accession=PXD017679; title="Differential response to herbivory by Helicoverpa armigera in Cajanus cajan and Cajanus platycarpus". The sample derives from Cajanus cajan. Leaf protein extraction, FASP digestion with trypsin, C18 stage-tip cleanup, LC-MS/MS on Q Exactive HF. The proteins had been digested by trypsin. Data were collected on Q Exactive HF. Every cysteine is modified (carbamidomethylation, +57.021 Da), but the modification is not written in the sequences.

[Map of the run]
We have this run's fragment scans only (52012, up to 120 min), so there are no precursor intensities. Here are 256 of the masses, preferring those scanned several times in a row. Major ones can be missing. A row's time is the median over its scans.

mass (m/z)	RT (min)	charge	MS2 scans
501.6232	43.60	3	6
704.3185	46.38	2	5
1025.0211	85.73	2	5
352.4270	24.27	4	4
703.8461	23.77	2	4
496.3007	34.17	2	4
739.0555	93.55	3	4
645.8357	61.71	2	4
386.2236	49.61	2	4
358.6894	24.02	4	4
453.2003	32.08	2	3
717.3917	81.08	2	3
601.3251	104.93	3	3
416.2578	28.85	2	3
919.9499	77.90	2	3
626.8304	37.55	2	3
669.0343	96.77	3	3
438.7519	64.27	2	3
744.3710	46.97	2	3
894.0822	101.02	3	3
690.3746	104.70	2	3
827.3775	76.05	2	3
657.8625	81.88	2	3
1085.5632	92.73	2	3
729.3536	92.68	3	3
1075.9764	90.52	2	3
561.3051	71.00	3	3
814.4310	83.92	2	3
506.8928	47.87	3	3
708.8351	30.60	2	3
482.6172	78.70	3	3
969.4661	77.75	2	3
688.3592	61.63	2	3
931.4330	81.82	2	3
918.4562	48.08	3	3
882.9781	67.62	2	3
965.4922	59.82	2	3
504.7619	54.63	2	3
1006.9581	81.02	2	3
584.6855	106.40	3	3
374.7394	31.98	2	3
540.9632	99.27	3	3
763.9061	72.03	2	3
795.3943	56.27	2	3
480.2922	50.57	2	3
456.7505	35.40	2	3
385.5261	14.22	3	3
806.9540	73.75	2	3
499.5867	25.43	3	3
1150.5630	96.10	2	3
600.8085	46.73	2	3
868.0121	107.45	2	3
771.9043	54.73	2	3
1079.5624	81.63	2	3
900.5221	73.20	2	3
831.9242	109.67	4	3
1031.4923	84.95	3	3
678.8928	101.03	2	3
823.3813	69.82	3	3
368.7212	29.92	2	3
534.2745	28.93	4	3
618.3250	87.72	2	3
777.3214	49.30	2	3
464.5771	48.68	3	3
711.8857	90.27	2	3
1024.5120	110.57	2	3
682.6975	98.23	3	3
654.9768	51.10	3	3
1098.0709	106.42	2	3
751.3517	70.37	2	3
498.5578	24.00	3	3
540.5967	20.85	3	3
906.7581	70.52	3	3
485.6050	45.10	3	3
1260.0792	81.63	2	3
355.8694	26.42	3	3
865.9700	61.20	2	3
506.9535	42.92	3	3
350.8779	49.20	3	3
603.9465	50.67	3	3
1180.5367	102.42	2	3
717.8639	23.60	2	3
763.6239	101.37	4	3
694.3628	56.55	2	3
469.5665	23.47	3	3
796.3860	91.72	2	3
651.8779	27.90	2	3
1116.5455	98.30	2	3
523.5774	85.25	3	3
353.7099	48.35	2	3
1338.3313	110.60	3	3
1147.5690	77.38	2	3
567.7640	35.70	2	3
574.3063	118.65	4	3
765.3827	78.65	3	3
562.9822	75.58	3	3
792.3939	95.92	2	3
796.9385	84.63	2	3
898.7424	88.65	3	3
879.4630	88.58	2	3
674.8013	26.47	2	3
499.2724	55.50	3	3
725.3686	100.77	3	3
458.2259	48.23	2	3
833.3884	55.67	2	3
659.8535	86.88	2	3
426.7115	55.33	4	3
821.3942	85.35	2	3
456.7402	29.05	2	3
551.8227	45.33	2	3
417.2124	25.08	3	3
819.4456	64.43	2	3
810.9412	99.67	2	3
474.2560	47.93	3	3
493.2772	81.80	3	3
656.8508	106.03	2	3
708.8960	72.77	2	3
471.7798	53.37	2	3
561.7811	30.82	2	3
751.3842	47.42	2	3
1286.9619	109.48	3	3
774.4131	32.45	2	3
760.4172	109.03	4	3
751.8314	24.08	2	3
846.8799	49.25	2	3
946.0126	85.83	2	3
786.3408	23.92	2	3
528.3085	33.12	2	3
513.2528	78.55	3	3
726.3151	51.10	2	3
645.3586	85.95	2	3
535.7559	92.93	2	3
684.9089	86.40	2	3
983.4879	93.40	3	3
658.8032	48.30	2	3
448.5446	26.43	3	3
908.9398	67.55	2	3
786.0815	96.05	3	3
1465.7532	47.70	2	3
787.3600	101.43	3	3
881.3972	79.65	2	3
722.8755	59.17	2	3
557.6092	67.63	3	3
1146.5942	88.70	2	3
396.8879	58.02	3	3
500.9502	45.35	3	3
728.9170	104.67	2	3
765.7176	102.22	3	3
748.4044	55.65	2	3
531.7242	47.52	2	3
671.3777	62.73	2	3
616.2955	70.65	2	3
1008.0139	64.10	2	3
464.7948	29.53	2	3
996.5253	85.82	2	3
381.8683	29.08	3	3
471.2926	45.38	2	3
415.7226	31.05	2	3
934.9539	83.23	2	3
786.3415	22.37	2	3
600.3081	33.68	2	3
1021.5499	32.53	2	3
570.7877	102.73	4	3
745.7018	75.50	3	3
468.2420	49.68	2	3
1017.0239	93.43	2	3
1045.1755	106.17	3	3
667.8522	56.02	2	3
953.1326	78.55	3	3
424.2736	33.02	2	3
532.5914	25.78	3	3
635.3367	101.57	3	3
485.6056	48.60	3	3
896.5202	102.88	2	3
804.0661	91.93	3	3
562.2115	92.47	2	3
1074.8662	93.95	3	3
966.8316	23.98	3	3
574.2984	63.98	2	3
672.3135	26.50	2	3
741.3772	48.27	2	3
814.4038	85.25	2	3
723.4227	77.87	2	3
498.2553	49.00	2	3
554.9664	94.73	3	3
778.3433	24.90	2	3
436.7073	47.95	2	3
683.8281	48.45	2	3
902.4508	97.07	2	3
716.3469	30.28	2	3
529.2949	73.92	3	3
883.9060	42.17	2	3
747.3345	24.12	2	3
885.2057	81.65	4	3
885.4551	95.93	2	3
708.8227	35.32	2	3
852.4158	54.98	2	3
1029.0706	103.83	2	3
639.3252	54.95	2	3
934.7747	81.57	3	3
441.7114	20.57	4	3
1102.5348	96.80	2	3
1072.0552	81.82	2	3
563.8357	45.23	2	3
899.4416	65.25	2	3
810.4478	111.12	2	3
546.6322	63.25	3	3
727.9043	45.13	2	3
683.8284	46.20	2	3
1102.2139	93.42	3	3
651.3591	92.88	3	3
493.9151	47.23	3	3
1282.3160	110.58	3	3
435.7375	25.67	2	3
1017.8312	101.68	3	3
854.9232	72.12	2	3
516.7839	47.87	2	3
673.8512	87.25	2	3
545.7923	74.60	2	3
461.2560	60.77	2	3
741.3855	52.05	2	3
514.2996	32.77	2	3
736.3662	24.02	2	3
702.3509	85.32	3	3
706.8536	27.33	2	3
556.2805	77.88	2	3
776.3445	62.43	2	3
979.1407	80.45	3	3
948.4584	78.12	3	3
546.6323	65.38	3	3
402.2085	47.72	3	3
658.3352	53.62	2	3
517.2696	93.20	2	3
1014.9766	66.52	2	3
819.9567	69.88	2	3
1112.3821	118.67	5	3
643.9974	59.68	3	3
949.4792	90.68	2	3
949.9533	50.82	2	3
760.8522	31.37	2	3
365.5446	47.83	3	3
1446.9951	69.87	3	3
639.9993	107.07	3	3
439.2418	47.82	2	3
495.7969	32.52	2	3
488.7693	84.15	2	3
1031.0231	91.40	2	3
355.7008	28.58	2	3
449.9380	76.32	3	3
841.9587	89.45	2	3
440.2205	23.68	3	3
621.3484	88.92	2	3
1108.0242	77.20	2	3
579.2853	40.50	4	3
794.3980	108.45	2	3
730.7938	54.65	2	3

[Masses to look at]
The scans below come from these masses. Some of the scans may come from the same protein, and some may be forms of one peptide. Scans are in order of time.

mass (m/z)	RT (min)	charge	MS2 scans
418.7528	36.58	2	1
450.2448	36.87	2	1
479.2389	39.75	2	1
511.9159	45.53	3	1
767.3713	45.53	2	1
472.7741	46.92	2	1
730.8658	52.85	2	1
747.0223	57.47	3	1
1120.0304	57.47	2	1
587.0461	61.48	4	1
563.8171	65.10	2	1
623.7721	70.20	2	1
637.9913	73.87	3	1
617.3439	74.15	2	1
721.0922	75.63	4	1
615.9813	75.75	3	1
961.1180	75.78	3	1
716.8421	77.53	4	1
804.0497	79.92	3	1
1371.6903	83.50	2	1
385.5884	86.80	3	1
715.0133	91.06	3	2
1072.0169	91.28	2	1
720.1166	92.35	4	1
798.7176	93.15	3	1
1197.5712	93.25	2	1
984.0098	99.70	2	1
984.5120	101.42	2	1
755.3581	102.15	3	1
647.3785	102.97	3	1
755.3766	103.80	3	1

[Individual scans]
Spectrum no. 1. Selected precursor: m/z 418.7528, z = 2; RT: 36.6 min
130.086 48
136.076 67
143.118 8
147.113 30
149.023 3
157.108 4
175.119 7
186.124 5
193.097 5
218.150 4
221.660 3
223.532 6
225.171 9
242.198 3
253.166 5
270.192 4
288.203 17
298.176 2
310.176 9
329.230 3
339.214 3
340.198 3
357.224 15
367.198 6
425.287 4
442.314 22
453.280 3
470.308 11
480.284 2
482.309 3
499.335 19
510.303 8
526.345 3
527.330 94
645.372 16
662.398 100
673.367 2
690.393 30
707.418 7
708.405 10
Peak identities:
130.086  y_1-17
136.076  Imm-Y
147.113  y_1
242.198  a_2
253.166  b_2-17
270.192  b_2
310.176  y_2
329.230  a_3
339.214  b_3-18
340.198  b_3-17
357.224  b_3
367.198  y_3
442.314  a_4
453.280  b_4-17
470.308  b_4
480.284  y_4
499.335  a_5
510.303  b_5-17
527.330  b_5
662.398  a_6
673.367  b_6-17
690.393  b_6
First choice: RLSIGYK - near certain

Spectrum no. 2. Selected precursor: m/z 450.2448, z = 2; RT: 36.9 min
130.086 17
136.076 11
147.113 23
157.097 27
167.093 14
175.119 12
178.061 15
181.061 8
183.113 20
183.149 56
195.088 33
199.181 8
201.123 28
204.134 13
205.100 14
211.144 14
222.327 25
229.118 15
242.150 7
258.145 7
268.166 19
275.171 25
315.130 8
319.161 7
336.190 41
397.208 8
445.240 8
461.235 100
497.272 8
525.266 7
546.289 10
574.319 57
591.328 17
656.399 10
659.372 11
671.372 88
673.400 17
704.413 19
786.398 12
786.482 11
Peak identities:
130.086  y_1-17
147.113  y_1
183.149  int PL-28
201.123  a_2
211.144  int PL
229.118  b_2
258.145  y_3-17
268.166  int PLG
275.171  y_3
315.130  int GEGA
336.190  y_7^2+
397.208  int PLGE
461.235  y_5
525.266  int PLGEGA
574.319  y_6
671.372  y_7
786.398  y_8
First choice: IDPLGEGAK - likely; else IDPIGEGAK - long shot
Mass alone cannot separate the I and L versions.

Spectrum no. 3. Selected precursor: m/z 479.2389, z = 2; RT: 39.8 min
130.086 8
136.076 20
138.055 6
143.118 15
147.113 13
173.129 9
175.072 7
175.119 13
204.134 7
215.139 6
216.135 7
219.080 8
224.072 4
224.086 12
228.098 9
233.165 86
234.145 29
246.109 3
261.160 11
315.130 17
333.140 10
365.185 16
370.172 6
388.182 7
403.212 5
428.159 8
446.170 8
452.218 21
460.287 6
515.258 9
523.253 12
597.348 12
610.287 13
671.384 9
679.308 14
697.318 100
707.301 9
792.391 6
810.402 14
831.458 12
Peak identities:
130.086  y_1-17
147.113  y_1
175.072  int SS
216.135  y_2-18
219.080  int SM
228.098  int SSA-18
233.165  a_2
234.145  y_2
246.109  int SSA
261.160  b_2
333.140  int SSAS
365.185  y_3
452.218  y_4
523.253  y_5
610.287  y_6
679.308  y_7-18
697.318  y_7
792.391  y_8-18
810.402  y_8
First choice: FLSSASMSK - near certain

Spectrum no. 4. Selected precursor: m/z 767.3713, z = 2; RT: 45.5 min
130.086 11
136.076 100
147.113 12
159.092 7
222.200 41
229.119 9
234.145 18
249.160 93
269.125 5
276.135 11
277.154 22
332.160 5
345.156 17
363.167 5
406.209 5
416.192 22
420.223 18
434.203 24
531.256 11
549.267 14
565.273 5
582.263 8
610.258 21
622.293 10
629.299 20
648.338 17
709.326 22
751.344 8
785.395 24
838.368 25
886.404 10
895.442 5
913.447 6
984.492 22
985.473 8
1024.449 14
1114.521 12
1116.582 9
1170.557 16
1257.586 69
Peak identities:
130.086  y_1-17
136.076  Imm-Y
147.113  y_1
159.092  Imm-W
229.119  int VE
234.145  y_2
249.160  a_2
277.154  b_2
420.223  y_3
531.256  y_4-18
549.267  y_4
629.299  y_11^2+
648.338  y_5
785.395  y_6
886.404  b_8
895.442  y_7-18
913.447  y_7
984.492  y_8
985.473  b_9
1114.521  b_10
1170.557  y_10
1257.586  y_11
First choice: YLSGEAQHVEWSK - near certain

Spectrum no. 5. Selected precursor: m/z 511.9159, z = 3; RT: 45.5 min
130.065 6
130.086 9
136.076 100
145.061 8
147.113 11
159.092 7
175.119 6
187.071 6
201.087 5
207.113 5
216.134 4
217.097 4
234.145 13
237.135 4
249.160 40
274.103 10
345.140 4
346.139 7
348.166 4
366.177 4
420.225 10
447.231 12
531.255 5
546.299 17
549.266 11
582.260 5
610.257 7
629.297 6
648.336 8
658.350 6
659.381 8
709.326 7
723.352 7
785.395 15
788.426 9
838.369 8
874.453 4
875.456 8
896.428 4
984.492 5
The same neutral mass as scan 4, at another charge and at about the same time. Recurring here: scan 4's y_1, y_2, y_3, y_4, y_5, y_6, y_8 and y_11^2+.
Peak identities:
130.086  y_1-17
136.076  Imm-Y
145.061  int SG
147.113  y_1
159.092  Imm-W
187.071  int GE
201.087  int EA
216.134  y_2-18
234.145  y_2
237.135  int HV
249.160  a_2
274.103  int SGE
345.140  int SGEA
348.166  int HVE-18
366.177  int HVE
420.225  y_3
531.255  y_4-18
549.266  y_4
629.297  y_11^2+
648.336  y_5
785.395  y_6
896.428  y_7-17
984.492  y_8
First choice: YLSGEAQHVEWSK - near certain

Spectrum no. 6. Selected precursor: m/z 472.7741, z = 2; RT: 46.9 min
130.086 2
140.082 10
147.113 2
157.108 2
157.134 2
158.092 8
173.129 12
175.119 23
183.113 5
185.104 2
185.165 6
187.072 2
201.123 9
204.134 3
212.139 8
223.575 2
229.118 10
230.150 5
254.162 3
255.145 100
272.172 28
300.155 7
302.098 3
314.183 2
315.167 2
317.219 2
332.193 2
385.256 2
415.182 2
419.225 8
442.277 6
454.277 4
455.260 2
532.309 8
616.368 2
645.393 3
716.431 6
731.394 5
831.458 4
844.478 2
Peak identities:
130.086  y_1-17
147.113  y_1
201.123  a_2
204.134  y_2
229.118  b_2
300.155  b_3
314.183  y_3-18
315.167  y_3-17
332.193  y_3
419.225  y_4
532.309  y_5
645.393  y_6
716.431  y_7
831.458  y_8
First choice: LDALLSQGK - near certain

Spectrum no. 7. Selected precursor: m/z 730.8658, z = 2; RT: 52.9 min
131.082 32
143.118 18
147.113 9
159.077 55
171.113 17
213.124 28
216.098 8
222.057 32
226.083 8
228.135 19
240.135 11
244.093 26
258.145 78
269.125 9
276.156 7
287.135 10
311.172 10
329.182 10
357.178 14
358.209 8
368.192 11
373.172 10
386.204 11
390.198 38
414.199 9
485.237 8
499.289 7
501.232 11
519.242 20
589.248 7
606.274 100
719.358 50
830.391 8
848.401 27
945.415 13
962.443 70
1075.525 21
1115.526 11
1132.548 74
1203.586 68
Peak identities:
131.082  a_2
143.118  int AV-28
147.113  y_1
159.077  b_2
171.113  int AV
216.098  int NE-28
226.083  int NE-18
228.135  int LN
240.135  b_3-18
244.093  int NE
258.145  b_3
276.156  y_2
311.172  b_4-18
329.182  b_4
357.178  int LNE
358.209  a_5
368.192  b_5-18
373.172  y_3-17
386.204  b_5
390.198  y_3
414.199  int GLNE
499.289  b_6
501.232  y_4-18
519.242  y_4
589.248  y_5-17
606.274  y_5
719.358  y_6
830.391  y_7-18
848.401  y_7
945.415  y_8-17
962.443  y_8
1075.525  y_9
1115.526  y_10-17
1132.548  y_10
1203.586  y_11
First choice: SAVAGLNEISENEK - near certain

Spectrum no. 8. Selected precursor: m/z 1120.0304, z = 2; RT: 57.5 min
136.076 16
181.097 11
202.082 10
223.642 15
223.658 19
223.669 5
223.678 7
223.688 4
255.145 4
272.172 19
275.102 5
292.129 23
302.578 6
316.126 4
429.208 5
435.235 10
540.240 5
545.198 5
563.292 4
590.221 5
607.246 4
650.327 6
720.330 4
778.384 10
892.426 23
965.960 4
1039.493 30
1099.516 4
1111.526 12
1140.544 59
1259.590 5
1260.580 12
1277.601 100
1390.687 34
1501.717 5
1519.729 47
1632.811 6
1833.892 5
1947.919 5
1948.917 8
Peak identities:
136.076  Imm-Y
202.082  int NS
255.145  y_2-17
272.172  y_2
275.102  b_2-17
292.129  b_2
316.126  int NSN
429.208  int NSNI
435.235  y_3
563.292  y_4
590.221  b_5-17
607.246  b_5
650.327  y_5
720.330  b_6
778.384  y_6
892.426  y_7
965.960  y_16-17^2+
1039.493  y_8
1099.516  b_9
1140.544  y_9
1259.590  y_10-18
1260.580  y_10-17
1277.601  y_10
1390.687  y_11
1501.717  y_12-18
1519.729  y_12
1632.811  y_13
1833.892  y_15
1947.919  y_16
1948.917  y_16 13C
First choice: YQNSNIEIHTFNQSQYPR - near certain

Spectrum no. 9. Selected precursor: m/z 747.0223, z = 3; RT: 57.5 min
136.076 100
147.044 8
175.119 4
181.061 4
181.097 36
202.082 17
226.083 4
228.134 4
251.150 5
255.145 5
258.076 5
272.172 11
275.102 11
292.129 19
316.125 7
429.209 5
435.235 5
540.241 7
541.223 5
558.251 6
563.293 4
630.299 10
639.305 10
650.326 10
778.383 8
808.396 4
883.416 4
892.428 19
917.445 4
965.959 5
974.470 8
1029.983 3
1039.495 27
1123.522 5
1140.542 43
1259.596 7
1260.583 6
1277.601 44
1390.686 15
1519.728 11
Same neutral mass as scan 8, in a different charge state and at about the same time. The peaks in common include that scan's y_5, y_6, y_7, y_8, y_9, y_10, y_11 and y_12.
Peak identities:
136.076  Imm-Y
175.119  y_1
202.082  int NS
228.134  int NI
251.150  int IH
255.145  y_2-17
272.172  y_2
275.102  b_2-17
292.129  b_2
316.125  int NSN
429.209  int NSNI
435.235  y_3
563.293  y_4
630.299  y_10-18^2+
639.305  y_10^2+
650.326  y_5
778.383  y_6
808.396  y_13-17^2+
892.428  y_7
917.445  y_15^2+
965.959  y_16-17^2+
974.470  y_16^2+
1029.983  y_17-17^2+
1039.495  y_8
1123.522  y_9-17
1140.542  y_9
1259.596  y_10-18
1260.583  y_10-17
1277.601  y_10
1390.686  y_11
1519.728  y_12
First choice: YQNSNIEIHTFNQSQYPR - near certain

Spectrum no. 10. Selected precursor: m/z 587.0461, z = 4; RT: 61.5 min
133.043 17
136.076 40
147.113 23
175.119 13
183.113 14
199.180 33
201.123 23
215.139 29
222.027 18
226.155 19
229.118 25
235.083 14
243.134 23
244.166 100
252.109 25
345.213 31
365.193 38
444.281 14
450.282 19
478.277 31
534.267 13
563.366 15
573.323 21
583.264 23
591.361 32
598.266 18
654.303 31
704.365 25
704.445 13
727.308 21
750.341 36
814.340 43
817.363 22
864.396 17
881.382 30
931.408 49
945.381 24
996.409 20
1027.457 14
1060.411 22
Peak identities:
133.043  Imm-C(cam)
136.076  Imm-Y
147.113  y_1
199.180  a_2
226.155  y_2-18
244.166  y_2
345.213  y_3
365.193  int LNH
444.281  y_4
450.282  a_4
478.277  b_4
563.366  a_5
573.323  y_5
591.361  b_5
704.365  y_6
704.445  b_6
864.396  y_7
1027.457  y_8
First choice: ILNHLIENKNEYCMEVTPK - near certain

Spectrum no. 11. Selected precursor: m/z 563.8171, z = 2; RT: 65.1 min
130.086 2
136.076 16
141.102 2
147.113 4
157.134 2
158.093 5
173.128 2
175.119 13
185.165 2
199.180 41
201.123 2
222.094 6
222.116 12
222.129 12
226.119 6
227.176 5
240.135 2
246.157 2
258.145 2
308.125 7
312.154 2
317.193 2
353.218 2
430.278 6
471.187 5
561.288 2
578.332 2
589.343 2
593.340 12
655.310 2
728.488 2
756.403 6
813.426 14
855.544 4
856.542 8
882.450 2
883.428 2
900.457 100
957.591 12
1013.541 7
Peak identities:
136.076  Imm-Y
158.093  y_1-17
173.128  int LS-28
175.119  y_1
199.180  a_2
201.123  int LS
227.176  b_2
240.135  int LSG-18
246.157  y_2
258.145  int LSG
308.125  int SGY
317.193  y_3
353.218  b_4-18
430.278  y_4
471.187  int SGYY
593.340  y_5
756.403  y_6
813.426  y_7
882.450  y_8-18
883.428  y_8-17
900.457  y_8
1013.541  y_9
First choice: ILSGYYLAAR - near certain

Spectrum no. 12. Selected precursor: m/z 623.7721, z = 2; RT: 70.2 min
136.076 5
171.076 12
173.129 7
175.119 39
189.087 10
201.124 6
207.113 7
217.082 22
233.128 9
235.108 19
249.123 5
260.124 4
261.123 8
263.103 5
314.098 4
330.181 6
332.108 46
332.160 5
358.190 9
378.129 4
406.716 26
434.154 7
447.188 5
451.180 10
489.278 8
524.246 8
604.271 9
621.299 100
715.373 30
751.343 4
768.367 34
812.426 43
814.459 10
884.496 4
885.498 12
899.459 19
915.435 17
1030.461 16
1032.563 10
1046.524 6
Peak identities:
136.076  Imm-Y
175.119  y_1
189.087  a_2
207.113  int YA-28
217.082  b_2
233.128  int PY-28
235.108  int YA
261.123  int PY
263.103  int DF
314.098  b_3-18
332.108  b_3
332.160  int PYA
378.129  int DDF
447.188  int PYAD
524.246  y_4
604.271  y_5-17
621.299  y_5
751.343  y_6-17
768.367  y_6
915.435  y_7
1030.461  y_8
First choice: TDDFFPYADR - near certain

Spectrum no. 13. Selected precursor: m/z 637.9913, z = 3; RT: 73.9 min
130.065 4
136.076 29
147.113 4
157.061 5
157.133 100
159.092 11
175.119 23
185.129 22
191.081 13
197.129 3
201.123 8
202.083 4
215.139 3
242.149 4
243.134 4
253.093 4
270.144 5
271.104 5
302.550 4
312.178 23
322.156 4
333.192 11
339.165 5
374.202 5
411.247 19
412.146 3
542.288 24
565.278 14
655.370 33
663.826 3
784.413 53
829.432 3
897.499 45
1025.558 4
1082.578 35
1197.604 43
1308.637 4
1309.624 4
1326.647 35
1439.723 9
Peak identities:
157.133  a_2
175.119  y_1
185.129  b_2
201.123  int SL
202.083  int GGS
215.139  int LE-28
242.149  b_3
243.134  int LE
312.178  y_2
411.247  y_3
542.288  y_4
655.370  y_5
663.826  y_11^2+
784.413  y_6
897.499  y_7
1025.558  y_8
1082.578  y_9
1197.604  y_10
1308.637  y_11-18
1309.624  y_11-17
1326.647  y_11
1439.723  y_12
First choice: AIGGSSLEDGQIELMVHR - near certain

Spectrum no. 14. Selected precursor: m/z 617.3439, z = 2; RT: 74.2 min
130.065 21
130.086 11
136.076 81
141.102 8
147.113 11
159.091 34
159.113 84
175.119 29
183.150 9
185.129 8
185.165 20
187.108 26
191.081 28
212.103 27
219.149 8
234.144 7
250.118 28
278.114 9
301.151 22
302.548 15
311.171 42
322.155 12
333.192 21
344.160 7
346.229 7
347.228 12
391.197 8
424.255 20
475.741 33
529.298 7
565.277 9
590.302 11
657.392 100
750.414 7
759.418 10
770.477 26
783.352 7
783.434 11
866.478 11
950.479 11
Peak identities:
130.086  y_1-17
136.076  Imm-Y
147.113  y_1
159.113  a_2
187.108  b_2
212.103  int PN
234.144  y_2
250.118  int NY-28
278.114  int NY
301.151  b_3
311.171  int PNV
347.228  y_3
391.197  int NYL
424.255  int LPNV
657.392  y_6
770.477  y_7
First choice: SVNYLPNVLSK - near certain

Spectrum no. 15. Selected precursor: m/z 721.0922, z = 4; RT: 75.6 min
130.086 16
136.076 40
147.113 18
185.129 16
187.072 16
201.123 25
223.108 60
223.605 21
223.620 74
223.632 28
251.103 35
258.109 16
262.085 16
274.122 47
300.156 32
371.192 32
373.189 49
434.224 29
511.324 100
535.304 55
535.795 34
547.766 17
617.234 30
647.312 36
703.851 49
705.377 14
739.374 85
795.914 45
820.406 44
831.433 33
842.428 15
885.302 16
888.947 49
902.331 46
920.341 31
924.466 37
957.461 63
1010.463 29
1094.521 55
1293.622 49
Peak identities:
130.086  y_1-17
147.113  y_1
185.129  int LA
187.072  int AD
201.123  int SL
258.109  int ADA
262.085  b_2
300.156  int LAD
371.192  int LADA
434.224  y_4
547.766  y_10^2+
617.234  b_6
647.312  y_12^2+
703.851  y_13^2+
705.377  y_7
739.374  y_14^2+
795.914  y_15^2+
820.406  y_8
831.433  y_16^2+
888.947  y_17^2+
902.331  b_9-18
920.341  b_9
924.466  y_18^2+
957.461  y_9
1094.521  y_10
1293.622  y_12
First choice: M(+15.99)NSGPNTDSLADALAIAQHHDAVTGTEK with an M+1 precursor - near certain

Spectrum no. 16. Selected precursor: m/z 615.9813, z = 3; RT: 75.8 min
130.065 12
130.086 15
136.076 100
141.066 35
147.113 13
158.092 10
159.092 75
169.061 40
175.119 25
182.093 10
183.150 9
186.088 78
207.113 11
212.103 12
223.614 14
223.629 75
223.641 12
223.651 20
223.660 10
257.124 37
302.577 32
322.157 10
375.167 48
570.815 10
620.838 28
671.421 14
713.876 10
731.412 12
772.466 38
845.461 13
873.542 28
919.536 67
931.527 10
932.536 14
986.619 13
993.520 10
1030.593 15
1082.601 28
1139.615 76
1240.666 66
Peak identities:
130.086  y_1-17
136.076  Imm-Y
147.113  y_1
158.092  a_2
159.092  Imm-W
169.061  b_2-17
186.088  b_2
257.124  b_3
620.838  y_11^2+
671.421  y_6
713.876  y_12^2+
772.466  y_7
919.536  y_8
1082.601  y_9
1139.615  y_10
1240.666  y_11
First choice: ANAYWTGYFTSRPAIK - near certain

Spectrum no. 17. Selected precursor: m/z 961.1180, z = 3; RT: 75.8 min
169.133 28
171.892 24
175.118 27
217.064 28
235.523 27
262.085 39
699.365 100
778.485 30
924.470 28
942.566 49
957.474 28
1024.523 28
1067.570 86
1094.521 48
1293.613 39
Peak identities:
262.085  b_2
924.470  y_18^2+
957.474  y_9
1024.523  y_20^2+
1094.521  y_10
1293.613  y_12
First choice: M(+15.99)NSGPNTDSLADALAIAQHHDAVTGTEK with an M+1 precursor - toss-up

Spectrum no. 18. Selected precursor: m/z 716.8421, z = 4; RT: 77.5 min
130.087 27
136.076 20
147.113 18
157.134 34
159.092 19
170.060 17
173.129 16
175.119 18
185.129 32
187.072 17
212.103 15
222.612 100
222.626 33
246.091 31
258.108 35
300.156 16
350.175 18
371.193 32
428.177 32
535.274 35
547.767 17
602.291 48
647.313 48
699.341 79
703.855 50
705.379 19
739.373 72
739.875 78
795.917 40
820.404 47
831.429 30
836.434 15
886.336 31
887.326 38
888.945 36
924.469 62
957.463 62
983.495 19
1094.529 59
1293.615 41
Peak identities:
130.087  y_1-17
147.113  y_1
157.134  int LA-28
185.129  int LA
187.072  int AD
212.103  int PN
246.091  b_2
258.108  int ADA
300.156  int LAD
371.193  int LADA
428.177  int PNTD
535.274  y_5
547.767  y_10^2+
647.313  y_12^2+
703.855  y_13^2+
705.379  y_7
739.373  y_14^2+
739.875  y_14^2+ 13C
795.917  y_15^2+
820.404  y_8
831.429  y_16^2+
886.336  b_9-18
887.326  b_9-17
888.945  y_17^2+
924.469  y_18^2+
957.463  y_9
1094.529  y_10
1293.615  y_12
First choice: MNSGPNTDSLADALAIAQHHDAVTGTEK - near certain

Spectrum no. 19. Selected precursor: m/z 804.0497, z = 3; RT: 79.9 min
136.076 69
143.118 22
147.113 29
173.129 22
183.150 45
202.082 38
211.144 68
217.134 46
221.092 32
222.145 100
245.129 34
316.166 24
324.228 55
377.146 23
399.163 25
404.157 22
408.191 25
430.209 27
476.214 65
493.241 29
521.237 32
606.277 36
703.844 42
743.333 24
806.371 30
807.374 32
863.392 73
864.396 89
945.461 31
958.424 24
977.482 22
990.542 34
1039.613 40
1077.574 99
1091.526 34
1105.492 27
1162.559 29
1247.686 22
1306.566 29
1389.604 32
Peak identities:
136.076  Imm-Y
147.113  y_1
221.092  b_2
324.228  int PLL
404.157  b_4-18
493.241  a_5
521.237  b_5
606.277  y_5
743.333  y_6
945.461  y_16^2+
958.424  y_8
1105.492  y_9
1306.566  y_11
1389.604  y_12-64
First choice: YGSNVPLLLM(+15.99)NSFNTHDDTQK - very likely

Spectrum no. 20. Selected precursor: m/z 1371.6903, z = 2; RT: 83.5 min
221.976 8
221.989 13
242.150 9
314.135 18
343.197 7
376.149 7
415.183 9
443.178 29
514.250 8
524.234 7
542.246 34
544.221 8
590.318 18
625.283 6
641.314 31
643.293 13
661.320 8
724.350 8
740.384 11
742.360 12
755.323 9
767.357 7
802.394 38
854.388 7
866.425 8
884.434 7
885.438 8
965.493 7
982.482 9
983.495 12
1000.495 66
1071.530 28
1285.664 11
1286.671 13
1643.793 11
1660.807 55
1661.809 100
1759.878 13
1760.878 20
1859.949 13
Peak identities:
242.150  b_2
314.135  int PTD
343.197  b_3
376.149  int PYD
415.183  int TPTD
443.178  int PTDE
542.246  int PTDEV
590.318  y_6
641.314  int PTDEVV
661.320  int PYDTLA
767.357  b_7-18
802.394  y_8
866.425  b_8-18
884.434  b_8
885.438  y_9-18
965.493  b_9-18
982.482  y_10-18
1000.495  y_10
1071.530  y_11
1285.664  y_13
1286.671  y_13 13C
1643.793  y_16-17
1660.807  y_16
1661.809  y_16 13C
1759.878  y_17
1760.878  y_17 13C
First choice: IQTPTDEVVVPYDTLAPTPDGSAEVK - very likely

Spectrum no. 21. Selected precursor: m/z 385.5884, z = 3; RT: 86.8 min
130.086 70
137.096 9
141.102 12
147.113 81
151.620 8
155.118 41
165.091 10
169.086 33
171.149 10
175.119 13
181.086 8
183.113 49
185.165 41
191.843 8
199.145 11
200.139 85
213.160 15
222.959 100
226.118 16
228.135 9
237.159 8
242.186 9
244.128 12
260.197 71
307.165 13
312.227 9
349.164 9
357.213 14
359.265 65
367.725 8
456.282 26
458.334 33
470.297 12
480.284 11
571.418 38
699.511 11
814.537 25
Peak identities:
130.086  y_1-17
147.113  y_1
171.149  int VV-28
185.165  int LV-28
199.145  int VV
200.139  a_2
213.160  int LV
228.135  b_2
242.186  y_2-18
244.128  int DK
260.197  y_2
312.227  int LVV
357.213  int LDK
359.265  y_3
456.282  int DKLV
458.334  y_4
470.297  int LLDK
571.418  y_5
699.511  y_6
814.537  y_7
First choice: NLLDKLVVLK - near certain

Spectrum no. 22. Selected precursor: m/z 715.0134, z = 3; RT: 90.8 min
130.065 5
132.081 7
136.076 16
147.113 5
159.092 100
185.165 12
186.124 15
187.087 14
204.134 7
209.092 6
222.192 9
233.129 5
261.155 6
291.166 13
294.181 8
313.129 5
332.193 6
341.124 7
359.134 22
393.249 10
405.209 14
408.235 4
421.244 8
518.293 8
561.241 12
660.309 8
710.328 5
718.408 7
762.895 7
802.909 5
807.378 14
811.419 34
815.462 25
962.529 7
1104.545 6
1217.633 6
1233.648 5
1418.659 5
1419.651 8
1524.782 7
Peak identities: -
First choice: no peptide assigned

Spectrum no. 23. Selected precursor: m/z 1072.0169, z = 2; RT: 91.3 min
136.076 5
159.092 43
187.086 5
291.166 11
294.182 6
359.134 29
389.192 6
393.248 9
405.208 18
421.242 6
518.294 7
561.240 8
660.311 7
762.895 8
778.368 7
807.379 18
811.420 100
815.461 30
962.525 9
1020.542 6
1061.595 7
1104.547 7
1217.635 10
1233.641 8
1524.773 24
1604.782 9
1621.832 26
Peak identities: -
First choice: no peptide assigned

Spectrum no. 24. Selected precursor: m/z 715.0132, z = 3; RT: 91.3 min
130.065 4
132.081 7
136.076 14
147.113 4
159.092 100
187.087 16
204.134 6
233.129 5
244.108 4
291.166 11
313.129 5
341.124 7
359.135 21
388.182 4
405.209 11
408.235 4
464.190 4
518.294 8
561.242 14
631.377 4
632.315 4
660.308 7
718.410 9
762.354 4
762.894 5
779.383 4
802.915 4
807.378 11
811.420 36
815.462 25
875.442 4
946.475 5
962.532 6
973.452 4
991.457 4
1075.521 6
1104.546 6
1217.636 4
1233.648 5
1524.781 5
Peak identities: -
First choice: unknown

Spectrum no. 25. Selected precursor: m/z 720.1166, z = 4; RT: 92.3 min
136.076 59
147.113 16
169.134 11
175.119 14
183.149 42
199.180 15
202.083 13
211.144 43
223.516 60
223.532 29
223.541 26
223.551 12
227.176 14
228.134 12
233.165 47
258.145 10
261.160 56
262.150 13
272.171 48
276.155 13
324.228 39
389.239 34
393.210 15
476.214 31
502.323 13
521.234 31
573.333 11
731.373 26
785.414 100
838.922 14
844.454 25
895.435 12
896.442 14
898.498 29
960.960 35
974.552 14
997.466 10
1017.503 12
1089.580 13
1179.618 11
Peak identities:
136.076  Imm-Y
147.113  y_1
258.145  y_2-18
276.155  y_2
324.228  int PLL
389.239  y_3
502.323  y_4
521.234  b_5
731.373  b_7
844.454  b_8
895.435  y_15^2+
960.960  y_16^2+
974.552  y_8
1017.503  y_17^2+
1089.580  y_9
First choice: YGSNVPLLLMNSFNTHDDTQKIIEK - very likely

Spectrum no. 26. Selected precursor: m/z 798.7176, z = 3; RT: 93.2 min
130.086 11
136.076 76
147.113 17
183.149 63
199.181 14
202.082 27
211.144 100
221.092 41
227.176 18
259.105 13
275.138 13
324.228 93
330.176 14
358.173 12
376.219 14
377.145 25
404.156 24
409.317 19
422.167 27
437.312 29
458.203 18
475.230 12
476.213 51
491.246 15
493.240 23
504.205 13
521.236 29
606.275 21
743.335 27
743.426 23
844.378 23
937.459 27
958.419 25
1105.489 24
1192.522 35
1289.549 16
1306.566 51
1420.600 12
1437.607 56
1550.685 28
Relative to scan 19, this peptide measures about 16.00 Da lighter. Recurring here: scan 19's b_2, b_5, y_1, y_5, y_6, y_8, y_9 and y_11. Moved by the same mass, divided by the ion's charge: that scan's y_16^2+ to 937.459.
Peak identities:
130.086  y_1-17
136.076  Imm-Y
147.113  y_1
183.149  int PL-28
199.181  int LL-28
202.082  int SN
211.144  int PL
221.092  b_2
227.176  int LL
259.105  int GSN
324.228  int PLL
358.173  int GSNV
376.219  y_3
404.156  b_4-18
422.167  b_4
437.312  int PLLL
491.246  y_4
493.240  a_5
504.205  b_5-17
521.236  b_5
606.275  y_5
743.335  y_6
844.378  y_7
937.459  y_16^2+
958.419  y_8
1105.489  y_9
1192.522  y_10
1289.549  y_11-17
1306.566  y_11
1437.607  y_12
1550.685  y_13
First choice: YGSNVPLLLMNSFNTHDDTQK - near certain

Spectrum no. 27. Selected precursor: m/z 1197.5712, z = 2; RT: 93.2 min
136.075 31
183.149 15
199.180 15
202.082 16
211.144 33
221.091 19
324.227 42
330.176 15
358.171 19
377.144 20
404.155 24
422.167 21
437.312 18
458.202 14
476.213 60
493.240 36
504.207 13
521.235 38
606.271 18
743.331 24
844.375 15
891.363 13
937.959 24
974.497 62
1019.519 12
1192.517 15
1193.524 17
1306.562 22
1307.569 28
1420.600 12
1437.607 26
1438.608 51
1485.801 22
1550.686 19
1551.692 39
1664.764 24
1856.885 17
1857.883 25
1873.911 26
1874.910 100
Same neutral mass as scan 26, at another charge and at about the same time. Recurring here: scan 26's b_5, y_5, y_6, y_7, y_10, y_11, y_12 and y_13.
Peak identities:
136.075  Imm-Y
221.091  b_2
324.227  int PLL
358.171  int GSNV
404.155  b_4-18
422.167  b_4
437.312  int PLLL
493.240  a_5
504.207  b_5-17
521.235  b_5
606.271  y_5
743.331  y_6
844.375  y_7
1192.517  y_10
1193.524  y_10 13C
1306.562  y_11
1307.569  y_11 13C
1437.607  y_12
1550.686  y_13
1856.885  y_16-17
1857.883  y_16-17 13C
1873.911  y_16
First choice: YGSNVPLLLMNSFNTHDDTQK - near certain

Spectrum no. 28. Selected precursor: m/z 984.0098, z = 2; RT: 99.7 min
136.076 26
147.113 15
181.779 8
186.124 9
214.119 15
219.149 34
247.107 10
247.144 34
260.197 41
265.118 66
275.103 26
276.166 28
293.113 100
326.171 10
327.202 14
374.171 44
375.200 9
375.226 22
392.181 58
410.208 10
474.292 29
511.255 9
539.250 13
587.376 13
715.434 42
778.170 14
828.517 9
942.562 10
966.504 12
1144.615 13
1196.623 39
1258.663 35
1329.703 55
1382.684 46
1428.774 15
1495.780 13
Peak identities:
136.076  Imm-Y
147.113  y_1
219.149  int VF-28
247.144  int VF
260.197  y_2
265.118  a_2
275.103  b_2-18
293.113  b_2
374.171  b_3-18
375.226  y_3
392.181  b_3
410.208  int YVF
474.292  y_4
511.255  a_4
539.250  b_4
587.376  y_5
715.434  y_7
828.517  y_8
942.562  y_9
1144.615  y_11
1258.663  y_12
1329.703  y_13
1428.774  y_14
First choice: EYVFVANSDNLGAIVDLK - near certain

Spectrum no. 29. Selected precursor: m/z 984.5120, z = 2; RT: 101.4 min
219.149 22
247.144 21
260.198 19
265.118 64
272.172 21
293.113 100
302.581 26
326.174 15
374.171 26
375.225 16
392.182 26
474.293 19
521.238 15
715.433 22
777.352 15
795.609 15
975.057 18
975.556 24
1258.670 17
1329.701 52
Peak identities:
219.149  int VF-28
247.144  int VF
260.198  y_2
265.118  a_2
293.113  b_2
374.171  b_3-18
375.225  y_3
392.182  b_3
474.293  y_4
521.238  b_4-18
715.433  y_7
1258.670  y_12
1329.701  y_13
First choice: EYVFVANSDNLGAIVDLK with an M+1 precursor - very likely

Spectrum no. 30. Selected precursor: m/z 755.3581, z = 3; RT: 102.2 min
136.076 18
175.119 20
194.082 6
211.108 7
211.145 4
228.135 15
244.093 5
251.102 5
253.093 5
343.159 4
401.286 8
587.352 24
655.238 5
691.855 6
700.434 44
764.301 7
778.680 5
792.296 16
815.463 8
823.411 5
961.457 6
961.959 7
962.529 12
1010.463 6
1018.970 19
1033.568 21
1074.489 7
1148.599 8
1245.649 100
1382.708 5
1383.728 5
Peak identities:
136.076  Imm-Y
175.119  y_1
211.108  b_2-17
228.135  b_2
244.093  int QD
253.093  int DH
343.159  b_3
401.286  y_3
587.352  y_5
691.855  y_12^2+
700.434  y_6
815.463  y_7
961.457  y_16^2+
961.959  y_16^2+ 13C
962.529  y_8
1010.463  y_17-17^2+
1018.970  y_17^2+
1033.568  y_9
1074.489  y_18-17^2+
1148.599  y_10
1245.649  y_11
1382.708  y_12
First choice: VQDYNFDHPDAFDIGELLR - near certain

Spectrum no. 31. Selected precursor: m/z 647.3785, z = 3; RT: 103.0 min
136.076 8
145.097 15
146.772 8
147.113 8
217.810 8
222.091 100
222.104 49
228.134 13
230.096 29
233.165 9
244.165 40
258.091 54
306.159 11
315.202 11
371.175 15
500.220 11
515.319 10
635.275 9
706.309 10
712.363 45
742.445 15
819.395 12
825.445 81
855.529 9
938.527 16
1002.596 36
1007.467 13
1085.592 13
Peak identities:
147.113  y_1
228.134  int NI
244.165  y_2
315.202  y_3
515.319  y_5
712.363  b_7
742.445  y_7
825.445  b_8
855.529  y_8
938.527  b_9
1002.596  y_9
1085.592  b_10
First choice: KGVPESNIIFLNLISAPK - near certain

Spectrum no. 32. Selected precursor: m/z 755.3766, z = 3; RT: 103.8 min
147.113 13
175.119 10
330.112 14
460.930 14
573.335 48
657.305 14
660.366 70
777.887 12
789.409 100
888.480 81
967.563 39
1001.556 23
Peak identities:
175.119  y_1
573.335  y_5
657.305  b_6
660.366  y_6
789.409  y_7
888.480  y_8
1001.556  y_9
First choice: EAEDLVSSSLACLVESPSLTR with an M+1 precursor - very likely

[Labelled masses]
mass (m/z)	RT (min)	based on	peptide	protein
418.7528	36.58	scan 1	RLSIGYK	Alpha-mannosidase (A0A151RG66)
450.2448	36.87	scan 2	IDPLGEGAK (I or L uncertain)	Alpha-mannosidase (A0A151RG66)
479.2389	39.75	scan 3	FLSSASMSK	Uncharacterized protein (A0A151RSI5)
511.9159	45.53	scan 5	YLSGEAQHVEWSK	UTP--glucose-1-phosphate uridylyltransferase (A0A151S0L7)
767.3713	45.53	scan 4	YLSGEAQHVEWSK	UTP--glucose-1-phosphate uridylyltransferase (A0A151S0L7)
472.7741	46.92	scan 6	LDALLSQGK	UTP--glucose-1-phosphate uridylyltransferase (A0A151S0L7)
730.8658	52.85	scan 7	SAVAGLNEISENEK	UTP--glucose-1-phosphate uridylyltransferase (A0A151S0L7)
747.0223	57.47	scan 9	YQNSNIEIHTFNQSQYPR	UTP--glucose-1-phosphate uridylyltransferase (A0A151S0L7)
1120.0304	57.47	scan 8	YQNSNIEIHTFNQSQYPR	UTP--glucose-1-phosphate uridylyltransferase (A0A151S0L7)
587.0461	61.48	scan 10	ILNHLIENKNEYCMEVTPK	UTP--glucose-1-phosphate uridylyltransferase (A0A151S0L7)
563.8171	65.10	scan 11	ILSGYYLAAR	a variant or close relative of Alpha-mannosidase (A0A151RG66)
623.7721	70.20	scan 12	TDDFFPYADR	Alpha-mannosidase (A0A151RG66)
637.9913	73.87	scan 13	AIGGSSLEDGQIELMVHR	Alpha-mannosidase (A0A151RG66)
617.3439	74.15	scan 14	SVNYLPNVLSK	Uncharacterized protein (A0A151RSI5)
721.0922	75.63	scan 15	M(+15.99)NSGPNTDSLADALAIAQHHDAVTGTEK with an M+1 precursor	Alpha-mannosidase (A0A151RG66)
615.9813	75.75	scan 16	ANAYWTGYFTSRPAIK	Alpha-mannosidase (A0A151RG66)
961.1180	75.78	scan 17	M(+15.99)NSGPNTDSLADALAIAQHHDAVTGTEK with an M+1 precursor (uncertain)	Alpha-mannosidase (A0A151RG66), if the peptide is right
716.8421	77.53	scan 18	MNSGPNTDSLADALAIAQHHDAVTGTEK	Alpha-mannosidase (A0A151RG66)
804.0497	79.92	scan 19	YGSNVPLLLM(+15.99)NSFNTHDDTQK	UTP--glucose-1-phosphate uridylyltransferase (A0A151S0L7)
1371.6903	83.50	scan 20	IQTPTDEVVVPYDTLAPTPDGSAEVK	UTP--glucose-1-phosphate uridylyltransferase (A0A151S0L7)
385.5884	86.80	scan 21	NLLDKLVVLK	UTP--glucose-1-phosphate uridylyltransferase (A0A151S0L7)
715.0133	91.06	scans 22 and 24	no label	-
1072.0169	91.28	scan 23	no label	-
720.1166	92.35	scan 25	YGSNVPLLLMNSFNTHDDTQKIIEK	UTP--glucose-1-phosphate uridylyltransferase (A0A151S0L7)
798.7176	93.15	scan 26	YGSNVPLLLMNSFNTHDDTQK	UTP--glucose-1-phosphate uridylyltransferase (A0A151S0L7)
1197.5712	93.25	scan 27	YGSNVPLLLMNSFNTHDDTQK	UTP--glucose-1-phosphate uridylyltransferase (A0A151S0L7)
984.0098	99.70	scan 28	EYVFVANSDNLGAIVDLK	UTP--glucose-1-phosphate uridylyltransferase (A0A151S0L7)
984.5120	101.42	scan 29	EYVFVANSDNLGAIVDLK with an M+1 precursor	UTP--glucose-1-phosphate uridylyltransferase (A0A151S0L7)
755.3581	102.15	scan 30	VQDYNFDHPDAFDIGELLR	Uridine kinase (A0A151T1L4)
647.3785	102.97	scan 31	KGVPESNIIFLNLISAPK	Uridine kinase (A0A151T1L4)
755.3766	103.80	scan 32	EAEDLVSSSLACLVESPSLTR with an M+1 precursor	Alpha-mannosidase (A0A151RG66)

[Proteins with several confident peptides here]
- Scans 1, 2, 11, 12, 13, 15, 16, 18 and 32: 8 peptides of Alpha-mannosidase (KK1_037047, A0A151RG66) or of its close relatives. Scan 17 may belong here too.
- Scans 3 and 14: 2 peptides of Uncharacterized protein (KK1_032915, A0A151RSI5). These scans cover residues 70-78 and 166-176 of its 315 residues.
- Scans 4, 5, 6, 7, 8, 9, 10, 19, 20, 21, 25, 26, 27, 28 and 29: 10 peptides of UTP--glucose-1-phosphate uridylyltransferase (KK1_029960, A0A151S0L7). These scans cover residues 13-26, 36-84, 125-167 and 205-250 of its 475 residues.
- Scans 30 and 31: 2 peptides of Uridine kinase (KK1_023378, A0A151T1L4). These scans cover residues 96-114 and 404-421 of its 475 residues.